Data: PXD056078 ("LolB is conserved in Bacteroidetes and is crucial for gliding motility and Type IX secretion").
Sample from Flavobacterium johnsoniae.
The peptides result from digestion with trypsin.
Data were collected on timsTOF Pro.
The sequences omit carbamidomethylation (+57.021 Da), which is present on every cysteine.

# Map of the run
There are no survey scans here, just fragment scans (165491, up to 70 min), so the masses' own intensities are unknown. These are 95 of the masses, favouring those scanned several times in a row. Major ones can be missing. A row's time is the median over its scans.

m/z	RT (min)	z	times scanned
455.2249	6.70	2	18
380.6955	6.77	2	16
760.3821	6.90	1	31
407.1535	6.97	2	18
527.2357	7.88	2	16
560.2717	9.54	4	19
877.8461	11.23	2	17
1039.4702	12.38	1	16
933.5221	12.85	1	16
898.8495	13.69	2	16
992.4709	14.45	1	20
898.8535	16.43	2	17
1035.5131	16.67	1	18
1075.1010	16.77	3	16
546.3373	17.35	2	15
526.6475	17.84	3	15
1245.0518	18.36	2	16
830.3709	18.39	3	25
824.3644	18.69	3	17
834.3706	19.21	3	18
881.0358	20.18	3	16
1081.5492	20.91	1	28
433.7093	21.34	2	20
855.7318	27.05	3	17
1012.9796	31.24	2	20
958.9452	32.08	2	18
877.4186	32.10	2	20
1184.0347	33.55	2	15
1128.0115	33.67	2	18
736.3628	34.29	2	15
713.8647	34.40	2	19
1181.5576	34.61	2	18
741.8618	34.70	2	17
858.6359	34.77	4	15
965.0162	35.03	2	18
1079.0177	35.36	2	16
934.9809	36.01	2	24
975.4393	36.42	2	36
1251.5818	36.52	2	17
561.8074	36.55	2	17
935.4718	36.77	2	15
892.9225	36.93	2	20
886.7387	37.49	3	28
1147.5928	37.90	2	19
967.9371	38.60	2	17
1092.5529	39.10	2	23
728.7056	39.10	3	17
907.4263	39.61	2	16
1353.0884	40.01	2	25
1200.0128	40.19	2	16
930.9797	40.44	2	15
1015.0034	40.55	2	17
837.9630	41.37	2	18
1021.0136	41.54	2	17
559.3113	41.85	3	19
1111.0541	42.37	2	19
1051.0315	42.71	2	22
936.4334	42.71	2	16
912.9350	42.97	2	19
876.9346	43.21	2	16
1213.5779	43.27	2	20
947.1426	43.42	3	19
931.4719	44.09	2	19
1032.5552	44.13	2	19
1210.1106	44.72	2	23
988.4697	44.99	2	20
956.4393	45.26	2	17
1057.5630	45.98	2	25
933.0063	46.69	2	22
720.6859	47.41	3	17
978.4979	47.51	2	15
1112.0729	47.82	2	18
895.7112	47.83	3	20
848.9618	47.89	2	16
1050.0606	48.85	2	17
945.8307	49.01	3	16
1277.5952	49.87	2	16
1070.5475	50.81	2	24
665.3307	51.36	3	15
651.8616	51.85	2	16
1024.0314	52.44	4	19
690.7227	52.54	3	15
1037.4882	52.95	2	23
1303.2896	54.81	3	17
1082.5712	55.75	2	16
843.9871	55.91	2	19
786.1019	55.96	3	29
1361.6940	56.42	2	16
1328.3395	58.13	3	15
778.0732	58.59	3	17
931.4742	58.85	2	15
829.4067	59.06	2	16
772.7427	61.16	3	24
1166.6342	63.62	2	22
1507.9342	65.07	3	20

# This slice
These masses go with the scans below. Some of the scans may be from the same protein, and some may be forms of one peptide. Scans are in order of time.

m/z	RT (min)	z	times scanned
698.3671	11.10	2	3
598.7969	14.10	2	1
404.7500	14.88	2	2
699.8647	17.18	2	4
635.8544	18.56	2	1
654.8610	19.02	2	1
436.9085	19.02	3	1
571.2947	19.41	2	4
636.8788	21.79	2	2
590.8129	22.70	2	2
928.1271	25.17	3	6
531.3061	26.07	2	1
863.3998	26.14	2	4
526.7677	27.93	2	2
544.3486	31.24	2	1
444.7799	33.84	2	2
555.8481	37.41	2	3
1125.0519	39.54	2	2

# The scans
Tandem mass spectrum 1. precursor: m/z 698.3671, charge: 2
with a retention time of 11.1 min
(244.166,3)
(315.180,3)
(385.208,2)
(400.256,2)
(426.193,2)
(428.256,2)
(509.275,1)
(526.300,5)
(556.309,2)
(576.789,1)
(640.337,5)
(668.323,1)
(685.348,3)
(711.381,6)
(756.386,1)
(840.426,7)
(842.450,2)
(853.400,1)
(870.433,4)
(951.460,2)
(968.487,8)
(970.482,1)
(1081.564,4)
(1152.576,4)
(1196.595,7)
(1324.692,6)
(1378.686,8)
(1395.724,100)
Top candidate: AKDIQEANPNAPK
Assignment confidence: 99%
Matched peaks: {"y2": 244.166, "a4": 400.256, "b4": 428.256, "y5-NH3": 509.275, "y5": 526.300, "b5": 556.309, "b11^2": 576.789, "y6": 640.337, "b6-NH3": 668.323, "b6": 685.348, "y7": 711.381, "b7": 756.386, "y8": 840.426, "b8-NH3": 853.400, "b8": 870.433, "y9-NH3": 951.460, "y9": 968.487, "y10": 1081.564, "b11": 1152.576, "y11": 1196.595, "y12": 1324.692, "precursor": 1395.724}

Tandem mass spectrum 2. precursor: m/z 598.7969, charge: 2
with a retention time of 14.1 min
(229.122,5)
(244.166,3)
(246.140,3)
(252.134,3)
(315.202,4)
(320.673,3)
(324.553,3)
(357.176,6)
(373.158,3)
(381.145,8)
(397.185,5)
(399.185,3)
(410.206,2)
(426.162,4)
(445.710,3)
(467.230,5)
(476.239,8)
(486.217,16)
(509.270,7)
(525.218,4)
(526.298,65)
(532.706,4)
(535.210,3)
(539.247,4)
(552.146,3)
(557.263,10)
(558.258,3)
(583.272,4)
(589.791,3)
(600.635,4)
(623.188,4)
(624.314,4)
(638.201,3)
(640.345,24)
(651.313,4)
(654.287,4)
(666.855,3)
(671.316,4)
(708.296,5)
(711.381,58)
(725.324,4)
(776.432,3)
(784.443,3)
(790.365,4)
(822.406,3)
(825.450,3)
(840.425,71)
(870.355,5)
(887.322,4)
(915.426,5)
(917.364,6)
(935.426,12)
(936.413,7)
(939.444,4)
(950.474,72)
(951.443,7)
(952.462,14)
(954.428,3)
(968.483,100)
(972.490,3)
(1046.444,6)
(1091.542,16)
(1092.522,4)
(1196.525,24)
Against scan 1, the neutral mass is about 199.14 Da lighter. Shared peaks include that scan's y2, y5, y6, y7, y8 and y9. Moved by the same mass: scan 1's b4 to 229.122 (b2 here), b5 to 357.176 (b3 here), b6 to 486.217 (b4 here).
Top candidate: DIQEANPNAPK
Assignment confidence: 99%
Matched peaks: {"b2": 229.122, "y2": 244.166, "y3": 315.202, "y6^2": 320.673, "b3": 357.176, "internal ANPN": 397.185, "y9-NH3^2": 476.239, "b4": 486.217, "y5-NH3": 509.270, "y5": 526.298, "b5-H2O": 539.247, "b5": 557.263, "precursor-H2O^2": 589.791, "y6": 640.345, "y7": 711.381, "y8-H2O": 822.406, "y8": 840.425, "b9-H2O": 935.426, "b9-NH3": 936.413, "y9-H2O": 950.474, "y9-NH3": 951.443, "y9": 968.483}

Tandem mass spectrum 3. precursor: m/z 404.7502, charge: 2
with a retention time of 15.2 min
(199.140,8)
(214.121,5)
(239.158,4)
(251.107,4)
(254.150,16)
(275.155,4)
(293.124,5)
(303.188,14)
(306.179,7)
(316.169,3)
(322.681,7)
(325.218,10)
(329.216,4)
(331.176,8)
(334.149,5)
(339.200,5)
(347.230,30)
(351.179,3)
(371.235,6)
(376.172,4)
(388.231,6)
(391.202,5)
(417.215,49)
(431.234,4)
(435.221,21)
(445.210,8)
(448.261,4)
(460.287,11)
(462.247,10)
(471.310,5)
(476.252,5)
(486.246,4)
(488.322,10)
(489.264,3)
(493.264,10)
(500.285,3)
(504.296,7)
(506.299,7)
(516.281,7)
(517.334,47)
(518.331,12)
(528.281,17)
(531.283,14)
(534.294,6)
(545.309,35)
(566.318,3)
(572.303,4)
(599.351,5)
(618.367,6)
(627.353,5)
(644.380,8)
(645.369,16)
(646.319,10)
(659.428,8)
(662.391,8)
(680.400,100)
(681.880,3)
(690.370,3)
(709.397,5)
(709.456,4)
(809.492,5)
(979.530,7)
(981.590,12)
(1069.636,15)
Top candidate: KYGITVK
Assignment confidence: 55%
Matched peaks: {"y3-H2O": 329.216, "b3-H2O": 331.176, "y3": 347.230, "internal YGIT": 435.221, "y5": 517.334, "b5-H2O": 545.309, "b6-H2O": 644.380, "b6-NH3": 645.369, "b6": 662.391, "y6": 680.400}

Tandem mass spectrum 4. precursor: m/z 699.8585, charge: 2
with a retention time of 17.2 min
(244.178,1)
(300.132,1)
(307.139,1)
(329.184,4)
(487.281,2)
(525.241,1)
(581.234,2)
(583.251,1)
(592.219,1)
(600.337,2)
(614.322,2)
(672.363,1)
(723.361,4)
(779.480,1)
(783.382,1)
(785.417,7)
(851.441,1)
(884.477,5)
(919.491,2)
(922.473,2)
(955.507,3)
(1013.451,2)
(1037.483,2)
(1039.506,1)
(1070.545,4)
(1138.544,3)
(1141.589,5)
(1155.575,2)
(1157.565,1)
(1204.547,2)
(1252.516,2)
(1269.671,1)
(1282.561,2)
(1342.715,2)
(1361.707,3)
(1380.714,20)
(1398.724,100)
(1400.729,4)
Top candidate: EKADAVNALNEPK
Assignment confidence: 90%
Matched peaks: {"b3": 329.184, "y5": 600.337, "b6": 614.322, "y7": 785.417, "y8": 884.477, "y9": 955.507, "y10": 1070.545, "b11-NH3": 1138.544, "y11": 1141.589, "b11": 1155.575, "y12": 1269.671, "precursor": 1398.724}

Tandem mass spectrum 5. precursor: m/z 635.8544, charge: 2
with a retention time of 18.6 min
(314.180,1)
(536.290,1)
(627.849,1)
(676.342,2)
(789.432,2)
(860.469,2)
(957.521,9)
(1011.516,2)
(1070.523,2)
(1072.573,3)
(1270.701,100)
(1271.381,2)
Top candidate: KANPALETEGLK
Assignment confidence: 99%
Matched peaks: {"b3": 314.180, "y10^2": 536.290, "y6": 676.342, "y7": 789.432, "y8": 860.469, "y9": 957.521, "b10": 1011.516, "precursor": 1270.701}

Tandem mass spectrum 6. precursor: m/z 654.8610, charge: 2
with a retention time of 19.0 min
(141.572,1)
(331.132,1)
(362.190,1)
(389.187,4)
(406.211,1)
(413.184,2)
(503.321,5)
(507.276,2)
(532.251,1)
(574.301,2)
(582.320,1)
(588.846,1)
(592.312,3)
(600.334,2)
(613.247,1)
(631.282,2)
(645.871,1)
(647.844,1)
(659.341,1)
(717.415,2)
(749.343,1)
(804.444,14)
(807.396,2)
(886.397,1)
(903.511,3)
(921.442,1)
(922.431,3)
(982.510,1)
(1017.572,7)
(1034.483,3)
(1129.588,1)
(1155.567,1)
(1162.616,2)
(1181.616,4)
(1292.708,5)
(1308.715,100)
Top candidate: KYNVSVDDLKK
Assignment confidence: 99%
Matched peaks: {"b3-NH3": 389.187, "b3": 406.211, "y4": 503.321, "b5-H2O": 574.301, "b5": 592.312, "y5-H2O": 600.334, "y6": 717.415, "y7": 804.444, "y8": 903.511, "b8": 921.442, "y9": 1017.572, "b10": 1162.616, "precursor": 1308.715}

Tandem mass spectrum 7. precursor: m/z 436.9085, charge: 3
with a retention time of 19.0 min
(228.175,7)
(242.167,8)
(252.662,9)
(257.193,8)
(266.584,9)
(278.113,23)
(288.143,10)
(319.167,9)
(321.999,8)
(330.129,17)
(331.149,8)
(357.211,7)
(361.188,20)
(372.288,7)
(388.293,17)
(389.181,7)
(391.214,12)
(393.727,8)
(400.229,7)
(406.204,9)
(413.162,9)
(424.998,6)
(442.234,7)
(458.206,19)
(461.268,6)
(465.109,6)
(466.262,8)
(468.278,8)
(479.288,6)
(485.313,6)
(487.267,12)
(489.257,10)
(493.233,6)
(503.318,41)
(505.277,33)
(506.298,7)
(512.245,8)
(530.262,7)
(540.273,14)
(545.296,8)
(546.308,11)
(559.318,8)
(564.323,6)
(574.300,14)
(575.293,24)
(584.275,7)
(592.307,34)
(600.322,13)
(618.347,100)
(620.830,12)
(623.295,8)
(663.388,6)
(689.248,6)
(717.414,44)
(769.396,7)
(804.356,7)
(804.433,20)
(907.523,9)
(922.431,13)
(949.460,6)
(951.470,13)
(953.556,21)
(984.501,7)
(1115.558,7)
Same neutral mass as scan 6, at another charge and at about the same time. Recurring here: that scan's b3, b5, y4, y6 and y7.
Top candidate: KYNVSVDDLKK
Assignment confidence: 99%
Matched peaks: {"internal YN": 278.113, "b5-NH3^2": 288.143, "internal VDD": 330.129, "internal DLK": 357.211, "y3": 388.293, "b3-NH3": 389.181, "y7-H2O^2": 393.727, "b3": 406.204, "y4-H2O": 485.313, "b4-H2O": 487.267, "y4": 503.318, "b4": 505.277, "b5-H2O": 574.300, "b5": 592.307, "y5": 618.347, "y6": 717.414, "y7": 804.433}

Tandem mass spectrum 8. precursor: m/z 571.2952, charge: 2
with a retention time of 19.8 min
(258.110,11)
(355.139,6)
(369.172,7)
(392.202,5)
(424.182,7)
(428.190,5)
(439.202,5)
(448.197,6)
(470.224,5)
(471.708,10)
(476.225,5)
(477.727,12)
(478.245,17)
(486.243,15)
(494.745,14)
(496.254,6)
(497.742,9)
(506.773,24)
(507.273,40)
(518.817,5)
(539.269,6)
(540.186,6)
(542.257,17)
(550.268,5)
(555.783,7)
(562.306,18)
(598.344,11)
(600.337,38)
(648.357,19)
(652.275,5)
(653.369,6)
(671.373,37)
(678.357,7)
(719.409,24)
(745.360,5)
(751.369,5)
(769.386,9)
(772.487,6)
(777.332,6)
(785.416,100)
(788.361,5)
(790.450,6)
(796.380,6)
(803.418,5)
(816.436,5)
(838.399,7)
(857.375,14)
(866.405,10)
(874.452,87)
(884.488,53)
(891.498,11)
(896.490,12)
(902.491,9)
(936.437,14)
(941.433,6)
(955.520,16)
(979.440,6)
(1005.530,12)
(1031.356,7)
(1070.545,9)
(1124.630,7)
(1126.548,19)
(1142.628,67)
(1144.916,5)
Against scan 4, this peptide measures about 257.13 Da lighter. Shared peaks include that scan's y5, y7, y8, y9 and y10.
Top candidate: ADAVNALNEPK
Assignment confidence: 99%
Matched peaks: {"b3": 258.110, "y4-NH3": 470.224, "b6": 542.257, "y5": 600.337, "y6-H2O": 653.369, "y6": 671.373, "b8-H2O": 751.369, "b8": 769.386, "y7": 785.416, "y8": 884.488, "y9": 955.520, "y10": 1070.545}

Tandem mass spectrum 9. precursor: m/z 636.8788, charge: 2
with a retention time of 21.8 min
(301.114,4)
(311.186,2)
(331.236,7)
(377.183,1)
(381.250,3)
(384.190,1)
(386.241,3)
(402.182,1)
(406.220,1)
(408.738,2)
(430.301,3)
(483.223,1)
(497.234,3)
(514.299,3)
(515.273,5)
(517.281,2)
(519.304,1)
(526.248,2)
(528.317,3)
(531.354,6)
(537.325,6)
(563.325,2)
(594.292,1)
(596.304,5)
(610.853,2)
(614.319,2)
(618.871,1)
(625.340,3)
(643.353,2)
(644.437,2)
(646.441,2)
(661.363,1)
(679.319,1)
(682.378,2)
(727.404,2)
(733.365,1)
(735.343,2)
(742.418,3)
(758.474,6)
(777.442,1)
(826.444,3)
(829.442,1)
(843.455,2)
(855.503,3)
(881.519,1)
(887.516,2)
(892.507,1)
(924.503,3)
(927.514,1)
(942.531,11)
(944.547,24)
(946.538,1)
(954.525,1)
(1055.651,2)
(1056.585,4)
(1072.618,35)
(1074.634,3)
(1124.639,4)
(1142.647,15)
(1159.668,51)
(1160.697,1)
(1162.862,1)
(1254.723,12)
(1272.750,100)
Top candidate: ISKGENLTVIAK
Assignment confidence: 99%
Matched peaks: {"internal GEN": 301.114, "y3": 331.236, "b4": 386.241, "y4": 430.301, "b5": 515.273, "b10-H2O^2": 519.304, "b10^2": 528.317, "y5": 531.354, "y6": 644.437, "b7": 742.418, "y7": 758.474, "b8-NH3": 826.444, "b8": 843.455, "y8": 887.516, "b9-H2O": 924.503, "y9-NH3": 927.514, "b9": 942.531, "y9": 944.547, "y10": 1072.618, "y11-NH3": 1142.647, "y11": 1159.668, "precursor": 1272.750}

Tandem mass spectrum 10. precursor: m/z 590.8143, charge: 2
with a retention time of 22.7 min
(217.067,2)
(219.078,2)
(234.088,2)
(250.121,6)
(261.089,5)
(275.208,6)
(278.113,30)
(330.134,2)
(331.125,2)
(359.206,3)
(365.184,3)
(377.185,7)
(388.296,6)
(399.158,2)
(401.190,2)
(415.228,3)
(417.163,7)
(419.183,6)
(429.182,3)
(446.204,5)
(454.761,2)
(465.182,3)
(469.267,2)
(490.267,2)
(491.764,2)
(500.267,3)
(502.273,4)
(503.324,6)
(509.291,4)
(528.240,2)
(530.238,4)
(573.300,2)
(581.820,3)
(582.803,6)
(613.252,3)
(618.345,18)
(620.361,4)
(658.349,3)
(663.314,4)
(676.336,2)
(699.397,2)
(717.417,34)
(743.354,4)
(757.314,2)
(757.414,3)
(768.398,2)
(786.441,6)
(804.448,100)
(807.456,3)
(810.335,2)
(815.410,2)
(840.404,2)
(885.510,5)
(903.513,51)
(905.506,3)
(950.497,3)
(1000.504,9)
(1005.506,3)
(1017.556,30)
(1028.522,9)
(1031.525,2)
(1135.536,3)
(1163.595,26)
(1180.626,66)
Against scan 7, this peptide measures about 128.09 Da lighter. Recurring here: that scan's y3, y4, y5, y6 and y7. Shifted by that mass: that scan's b3 to 278.113 (b2 here), b4 to 377.185 (b3 here).
Top candidate: YNVSVDDLKK
Assignment confidence: 99%
Matched peaks: {"a2": 250.121, "b2-NH3": 261.089, "y2": 275.208, "b2": 278.113, "y6^2": 359.206, "b3": 377.185, "y3": 388.296, "internal SVDD": 417.163, "b4-H2O": 446.204, "y4": 503.324, "y9^2": 509.291, "precursor-H2O^2": 581.820, "y5": 618.345, "y6-H2O": 699.397, "y6": 717.417, "y7-H2O": 786.441, "y7": 804.448, "y8-H2O": 885.510, "y8": 903.513, "y9": 1017.556, "precursor": 1180.626}

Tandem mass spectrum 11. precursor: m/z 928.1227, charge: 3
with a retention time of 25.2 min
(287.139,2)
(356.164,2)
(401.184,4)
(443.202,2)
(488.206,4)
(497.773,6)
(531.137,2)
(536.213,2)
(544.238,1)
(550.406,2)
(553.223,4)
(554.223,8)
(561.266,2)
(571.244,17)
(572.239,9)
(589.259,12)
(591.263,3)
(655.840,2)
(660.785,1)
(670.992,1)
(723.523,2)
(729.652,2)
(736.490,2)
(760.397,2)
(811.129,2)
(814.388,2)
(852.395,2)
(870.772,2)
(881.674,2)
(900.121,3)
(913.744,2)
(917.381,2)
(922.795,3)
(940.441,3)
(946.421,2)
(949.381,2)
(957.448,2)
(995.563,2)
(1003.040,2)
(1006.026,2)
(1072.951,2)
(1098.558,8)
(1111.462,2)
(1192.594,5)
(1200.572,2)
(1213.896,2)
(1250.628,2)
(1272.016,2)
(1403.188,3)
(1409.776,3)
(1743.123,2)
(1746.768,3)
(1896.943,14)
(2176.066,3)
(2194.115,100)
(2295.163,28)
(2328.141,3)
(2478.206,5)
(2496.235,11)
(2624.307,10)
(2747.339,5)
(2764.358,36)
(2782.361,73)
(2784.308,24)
Top candidate: SAQNSTPSIANNTSVNTTPGSHEVLQK
Assignment confidence: 90%
Matched peaks: {"b3": 287.139, "b4": 401.184, "b5": 488.206, "y9^2": 497.773, "a6": 561.266, "b6-H2O": 571.244, "b6-NH3": 572.239, "b6": 589.259, "y12^2": 655.840, "b10-NH3": 940.441, "y18": 1896.943, "y21": 2194.115, "y22": 2295.163, "y24-H2O": 2478.206, "y24": 2496.235, "y25": 2624.307, "precursor": 2782.361}

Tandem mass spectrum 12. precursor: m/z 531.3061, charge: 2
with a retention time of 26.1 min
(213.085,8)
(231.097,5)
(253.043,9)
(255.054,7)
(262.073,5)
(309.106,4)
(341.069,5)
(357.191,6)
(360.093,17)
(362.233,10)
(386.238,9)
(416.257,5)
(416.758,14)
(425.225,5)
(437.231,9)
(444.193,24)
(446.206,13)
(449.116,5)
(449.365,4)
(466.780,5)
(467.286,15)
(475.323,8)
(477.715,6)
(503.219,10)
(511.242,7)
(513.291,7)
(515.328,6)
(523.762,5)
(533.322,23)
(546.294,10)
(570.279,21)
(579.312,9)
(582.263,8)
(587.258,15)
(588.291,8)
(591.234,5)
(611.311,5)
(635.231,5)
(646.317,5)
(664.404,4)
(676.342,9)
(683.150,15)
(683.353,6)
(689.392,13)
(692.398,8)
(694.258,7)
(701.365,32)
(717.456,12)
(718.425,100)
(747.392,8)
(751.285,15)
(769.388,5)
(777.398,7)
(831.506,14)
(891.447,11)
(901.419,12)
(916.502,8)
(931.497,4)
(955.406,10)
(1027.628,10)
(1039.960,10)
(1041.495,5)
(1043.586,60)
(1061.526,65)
Top candidate: ETLWGISKK
Assignment confidence: 99%
Matched peaks: {"b2-H2O": 213.085, "b2": 231.097, "internal LWG": 357.191, "internal GISK": 386.238, "y7^2": 416.257, "y8^2": 466.780, "y4": 475.323, "y6": 718.425, "b7-H2O": 769.388, "y7": 831.506}

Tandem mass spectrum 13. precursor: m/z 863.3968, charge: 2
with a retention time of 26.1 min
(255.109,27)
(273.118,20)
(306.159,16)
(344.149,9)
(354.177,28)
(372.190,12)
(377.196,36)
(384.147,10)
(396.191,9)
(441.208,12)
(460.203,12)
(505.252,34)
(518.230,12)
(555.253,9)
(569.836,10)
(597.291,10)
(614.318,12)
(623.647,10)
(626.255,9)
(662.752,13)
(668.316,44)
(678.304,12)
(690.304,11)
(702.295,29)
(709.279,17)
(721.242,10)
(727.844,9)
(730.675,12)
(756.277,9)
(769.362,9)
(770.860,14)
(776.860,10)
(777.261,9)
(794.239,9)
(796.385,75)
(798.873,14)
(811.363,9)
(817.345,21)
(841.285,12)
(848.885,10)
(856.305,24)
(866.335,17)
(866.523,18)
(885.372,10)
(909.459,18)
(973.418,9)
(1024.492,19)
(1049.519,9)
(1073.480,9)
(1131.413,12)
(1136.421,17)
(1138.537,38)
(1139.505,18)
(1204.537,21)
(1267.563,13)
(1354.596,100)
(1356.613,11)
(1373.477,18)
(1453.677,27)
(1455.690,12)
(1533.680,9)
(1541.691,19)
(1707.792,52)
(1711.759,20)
Top candidate: NASVSENDIQYQAMR
Assignment confidence: 99%
Matched peaks: {"b3-H2O": 255.109, "b3": 273.118, "y2": 306.159, "b4-H2O": 354.177, "b4": 372.190, "y3": 377.196, "b5-H2O": 441.208, "y4": 505.252, "y5": 668.316, "b7": 702.295, "y13^2": 770.860, "y6": 796.385, "b8": 817.345, "y7": 909.459, "y8": 1024.492, "y9": 1138.537, "y10": 1267.563, "y11": 1354.596, "y12": 1453.677, "b14-H2O": 1533.680}

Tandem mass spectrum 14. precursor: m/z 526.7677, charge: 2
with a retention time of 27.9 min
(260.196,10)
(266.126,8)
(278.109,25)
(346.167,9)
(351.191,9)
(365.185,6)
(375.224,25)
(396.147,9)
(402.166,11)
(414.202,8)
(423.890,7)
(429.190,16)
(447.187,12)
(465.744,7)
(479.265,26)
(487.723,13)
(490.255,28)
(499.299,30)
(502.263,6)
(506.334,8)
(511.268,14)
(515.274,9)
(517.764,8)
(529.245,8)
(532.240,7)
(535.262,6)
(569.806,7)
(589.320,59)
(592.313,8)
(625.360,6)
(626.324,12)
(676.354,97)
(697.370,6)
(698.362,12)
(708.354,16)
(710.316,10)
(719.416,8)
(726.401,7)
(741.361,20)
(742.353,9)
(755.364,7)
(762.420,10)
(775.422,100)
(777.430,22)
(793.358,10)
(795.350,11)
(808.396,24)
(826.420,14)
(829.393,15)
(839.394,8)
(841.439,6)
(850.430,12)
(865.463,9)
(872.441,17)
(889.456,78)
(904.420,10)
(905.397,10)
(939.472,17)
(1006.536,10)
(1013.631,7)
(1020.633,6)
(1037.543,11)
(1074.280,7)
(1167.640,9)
Relative to scan 10, this peptide measures about 128.09 Da lighter. The peaks in common include scan 10's b2. Shifted by that mass: scan 10's y3 to 260.196 (y2 here), y4 to 375.224 (y3 here), y5 to 490.255 (y4 here), y6 to 589.320 (y5 here), y7 to 676.354 (y6 here).
Top candidate: YNVSVDDLK
Assignment confidence: 99%
Matched peaks: {"y2": 260.196, "b2": 278.109, "y3": 375.224, "b4-NH3": 447.187, "y4": 490.255, "precursor-H2O^2": 517.764, "y5": 589.320, "y6": 676.354, "y7": 775.422, "y8-NH3": 872.441, "y8": 889.456}

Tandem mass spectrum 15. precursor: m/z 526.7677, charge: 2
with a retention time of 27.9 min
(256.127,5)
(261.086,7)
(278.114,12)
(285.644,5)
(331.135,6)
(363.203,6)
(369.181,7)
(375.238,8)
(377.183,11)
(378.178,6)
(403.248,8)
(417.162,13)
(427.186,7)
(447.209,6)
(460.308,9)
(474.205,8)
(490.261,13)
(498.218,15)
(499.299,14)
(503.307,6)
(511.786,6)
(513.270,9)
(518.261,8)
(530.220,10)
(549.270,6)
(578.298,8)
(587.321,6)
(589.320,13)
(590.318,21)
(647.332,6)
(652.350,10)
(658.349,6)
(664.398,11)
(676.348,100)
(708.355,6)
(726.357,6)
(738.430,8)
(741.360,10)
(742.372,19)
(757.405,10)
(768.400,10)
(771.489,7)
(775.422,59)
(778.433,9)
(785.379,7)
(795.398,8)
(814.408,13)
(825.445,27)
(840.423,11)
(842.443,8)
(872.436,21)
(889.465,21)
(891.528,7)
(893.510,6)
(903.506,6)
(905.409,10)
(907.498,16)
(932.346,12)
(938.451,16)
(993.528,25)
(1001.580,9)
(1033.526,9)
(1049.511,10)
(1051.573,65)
Same precursor as scan 14 and at about the same time. Recurring here: scan 14's b2, y5, y6, y7 and y8.
Top candidate: YNVSVDDLK
Assignment confidence: 98%
Matched peaks: {"b2-NH3": 261.086, "b2": 278.114, "b3": 377.183, "internal SVDD": 417.162, "y5": 589.320, "y6": 676.348, "y7-H2O": 757.405, "y7": 775.422, "y8-NH3": 872.436, "y8": 889.465}

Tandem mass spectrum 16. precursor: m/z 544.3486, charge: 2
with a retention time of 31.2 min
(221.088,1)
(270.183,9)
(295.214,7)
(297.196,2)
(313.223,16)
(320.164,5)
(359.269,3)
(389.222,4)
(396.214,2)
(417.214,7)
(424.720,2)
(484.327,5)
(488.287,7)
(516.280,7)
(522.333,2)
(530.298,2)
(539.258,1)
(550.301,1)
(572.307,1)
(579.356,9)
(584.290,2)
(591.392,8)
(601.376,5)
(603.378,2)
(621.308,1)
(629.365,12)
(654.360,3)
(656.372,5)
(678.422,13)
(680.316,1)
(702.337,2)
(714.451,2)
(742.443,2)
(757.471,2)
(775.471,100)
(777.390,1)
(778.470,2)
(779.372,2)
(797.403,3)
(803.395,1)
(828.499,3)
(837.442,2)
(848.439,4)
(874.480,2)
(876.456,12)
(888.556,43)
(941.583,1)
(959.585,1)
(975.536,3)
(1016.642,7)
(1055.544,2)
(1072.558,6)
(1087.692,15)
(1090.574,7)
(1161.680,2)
Top candidate: AKLPVGYVLK
Assignment confidence: 99%
Matched peaks: {"b3-H2O": 295.214, "b3": 313.223, "y3": 359.269, "internal PVGY": 417.214, "internal PVGYV": 516.280, "y4": 522.333, "y5": 579.356, "internal PVGYVL": 629.365, "y6": 678.422, "y7": 775.471, "b8": 828.499, "y8": 888.556, "b9": 941.583, "y9": 1016.642, "precursor": 1087.692}

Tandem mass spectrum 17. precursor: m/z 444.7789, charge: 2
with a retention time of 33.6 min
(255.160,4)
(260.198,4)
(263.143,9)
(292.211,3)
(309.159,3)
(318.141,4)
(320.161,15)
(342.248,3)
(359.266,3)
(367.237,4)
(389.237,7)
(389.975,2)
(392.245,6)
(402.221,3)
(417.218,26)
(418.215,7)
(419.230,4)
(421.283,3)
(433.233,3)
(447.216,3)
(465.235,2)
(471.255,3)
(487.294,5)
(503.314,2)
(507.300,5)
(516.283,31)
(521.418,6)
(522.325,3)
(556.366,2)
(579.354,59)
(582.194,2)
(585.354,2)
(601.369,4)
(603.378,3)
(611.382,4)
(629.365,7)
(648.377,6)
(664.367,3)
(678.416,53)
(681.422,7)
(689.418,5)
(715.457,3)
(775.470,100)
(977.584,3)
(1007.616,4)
Relative to scan 16, this peptide measures about 199.14 Da lighter. Shared peaks include scan 16's y3, y4, y5, y6 and y7. Shifted by that mass: scan 16's b8 to 629.365 (b6 here).
Top candidate: LPVGYVLK
Assignment confidence: 99%
Matched peaks: {"y2": 260.198, "internal VGY": 320.161, "y3": 359.266, "b4": 367.237, "internal VGYV": 419.230, "internal PVGYV": 516.283, "y4": 522.325, "y5": 579.354, "a6": 601.369, "b6": 629.365, "y6": 678.416, "y7": 775.470}

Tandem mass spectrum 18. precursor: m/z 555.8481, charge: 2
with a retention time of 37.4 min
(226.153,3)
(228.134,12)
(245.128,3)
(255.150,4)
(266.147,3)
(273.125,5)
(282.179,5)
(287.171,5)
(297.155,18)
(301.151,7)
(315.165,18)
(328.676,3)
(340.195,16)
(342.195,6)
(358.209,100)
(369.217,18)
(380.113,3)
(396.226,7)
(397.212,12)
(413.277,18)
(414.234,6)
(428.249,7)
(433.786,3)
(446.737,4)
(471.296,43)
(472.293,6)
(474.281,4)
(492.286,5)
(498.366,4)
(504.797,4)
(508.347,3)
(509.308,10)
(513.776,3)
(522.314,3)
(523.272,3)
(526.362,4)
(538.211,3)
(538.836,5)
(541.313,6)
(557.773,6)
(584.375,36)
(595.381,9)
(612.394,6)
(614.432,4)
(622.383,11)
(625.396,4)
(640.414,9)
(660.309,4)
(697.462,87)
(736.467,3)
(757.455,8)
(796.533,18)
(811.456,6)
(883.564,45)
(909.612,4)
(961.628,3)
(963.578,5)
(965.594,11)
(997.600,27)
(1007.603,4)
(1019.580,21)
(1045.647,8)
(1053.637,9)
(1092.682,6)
Top candidate: LNSVLLIPNK
Assignment confidence: 99%
Matched peaks: {"b2": 228.134, "a3": 287.171, "b3-H2O": 297.155, "internal NSV": 301.151, "b3": 315.165, "y3": 358.209, "b4-H2O": 396.226, "b4-NH3": 397.212, "internal SVLL": 413.277, "b4": 414.234, "y4": 471.296, "b5-H2O": 509.308, "y5": 584.375, "b6-H2O": 622.383, "b6": 640.414, "y6": 697.462, "b7-NH3": 736.467, "y7": 796.533, "y8": 883.564, "y9": 997.600}

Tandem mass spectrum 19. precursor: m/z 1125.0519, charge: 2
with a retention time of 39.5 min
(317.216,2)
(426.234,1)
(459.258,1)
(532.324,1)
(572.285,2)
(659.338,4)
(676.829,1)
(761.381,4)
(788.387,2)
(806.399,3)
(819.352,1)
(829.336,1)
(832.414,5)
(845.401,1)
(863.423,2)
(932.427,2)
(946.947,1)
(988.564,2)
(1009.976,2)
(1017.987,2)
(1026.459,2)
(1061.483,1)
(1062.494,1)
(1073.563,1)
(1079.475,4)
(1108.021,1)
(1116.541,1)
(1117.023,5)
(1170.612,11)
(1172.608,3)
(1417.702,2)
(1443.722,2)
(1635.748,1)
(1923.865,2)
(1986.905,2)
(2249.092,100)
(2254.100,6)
Top candidate: TLLDESFGSEPQIADNNTAVK
Assignment confidence: 90%
Matched peaks: {"y3": 317.216, "b5": 572.285, "y7": 761.381, "b7-H2O": 788.387, "b7": 806.399, "y8": 832.414, "b8-H2O": 845.401, "b8": 863.423, "b9-H2O": 932.427, "y19^2": 1017.987, "b10-H2O": 1061.483, "b10-H2O isotope": 1062.494, "y10": 1073.563, "b10": 1079.475, "precursor-NH3^2": 1116.541, "y11": 1170.612, "b13": 1417.702, "y14": 1443.722, "b19-NH3": 1986.905, "precursor": 2249.092}

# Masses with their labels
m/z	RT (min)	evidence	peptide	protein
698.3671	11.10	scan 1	AKDIQEANPNAPK	NLP/P60 protein peptidase family C40 (A5FIH4)
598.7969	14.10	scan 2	DIQEANPNAPK	NLP/P60 protein peptidase family C40 (A5FIH4)
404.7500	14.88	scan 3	KYGITVK (uncertain)	NLP/P60 protein peptidase family C40 (A5FIH4), if the peptide is right
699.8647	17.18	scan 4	EKADAVNALNEPK	NLP/P60 protein peptidase family C40 (A5FIH4)
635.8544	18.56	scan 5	KANPALETEGLK	NLP/P60 protein peptidase family C40 (A5FIH4)
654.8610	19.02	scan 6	KYNVSVDDLKK	NLP/P60 protein peptidase family C40 (A5FIH4)
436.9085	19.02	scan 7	KYNVSVDDLKK	NLP/P60 protein peptidase family C40 (A5FIH4)
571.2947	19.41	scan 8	ADAVNALNEPK	NLP/P60 protein peptidase family C40 (A5FIH4)
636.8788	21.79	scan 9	ISKGENLTVIAK	NLP/P60 protein peptidase family C40 (A5FIH4)
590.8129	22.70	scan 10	YNVSVDDLKK	NLP/P60 protein peptidase family C40 (A5FIH4)
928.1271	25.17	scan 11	SAQNSTPSIANNTSVNTTPGSHEVLQK	NLP/P60 protein peptidase family C40 (A5FIH4)
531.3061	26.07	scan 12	ETLWGISKK	NLP/P60 protein peptidase family C40 (A5FIH4)
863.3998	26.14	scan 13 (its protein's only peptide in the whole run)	NASVSENDIQYQAMR	Peptide chain release factor (A0A1M5MC75) (rests on one peptide)
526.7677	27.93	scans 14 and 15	YNVSVDDLK	NLP/P60 protein peptidase family C40 (A5FIH4)
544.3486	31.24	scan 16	AKLPVGYVLK	NLP/P60 protein peptidase family C40 (A5FIH4)
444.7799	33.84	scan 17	LPVGYVLK	NLP/P60 protein peptidase family C40 (A5FIH4)
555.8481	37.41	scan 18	LNSVLLIPNK	NLP/P60 protein peptidase family C40 (A5FIH4)
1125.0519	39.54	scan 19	TLLDESFGSEPQIADNNTAVK	NLP/P60 protein peptidase family C40 (A5FIH4)

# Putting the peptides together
- Scans 1, 2, 4, 5, 6, 7, 8, 9, 10, 11, 12, 14, 15, 16, 17, 18 and 19: 15 peptides of NLP/P60 protein peptidase family C40 (Fjoh_1954, A5FIH4). These scans cover residues 27-38, 44-56, 60-69, 73-129, 197-206 and 212-245 of its 384 residues. Scan 3 may belong here too.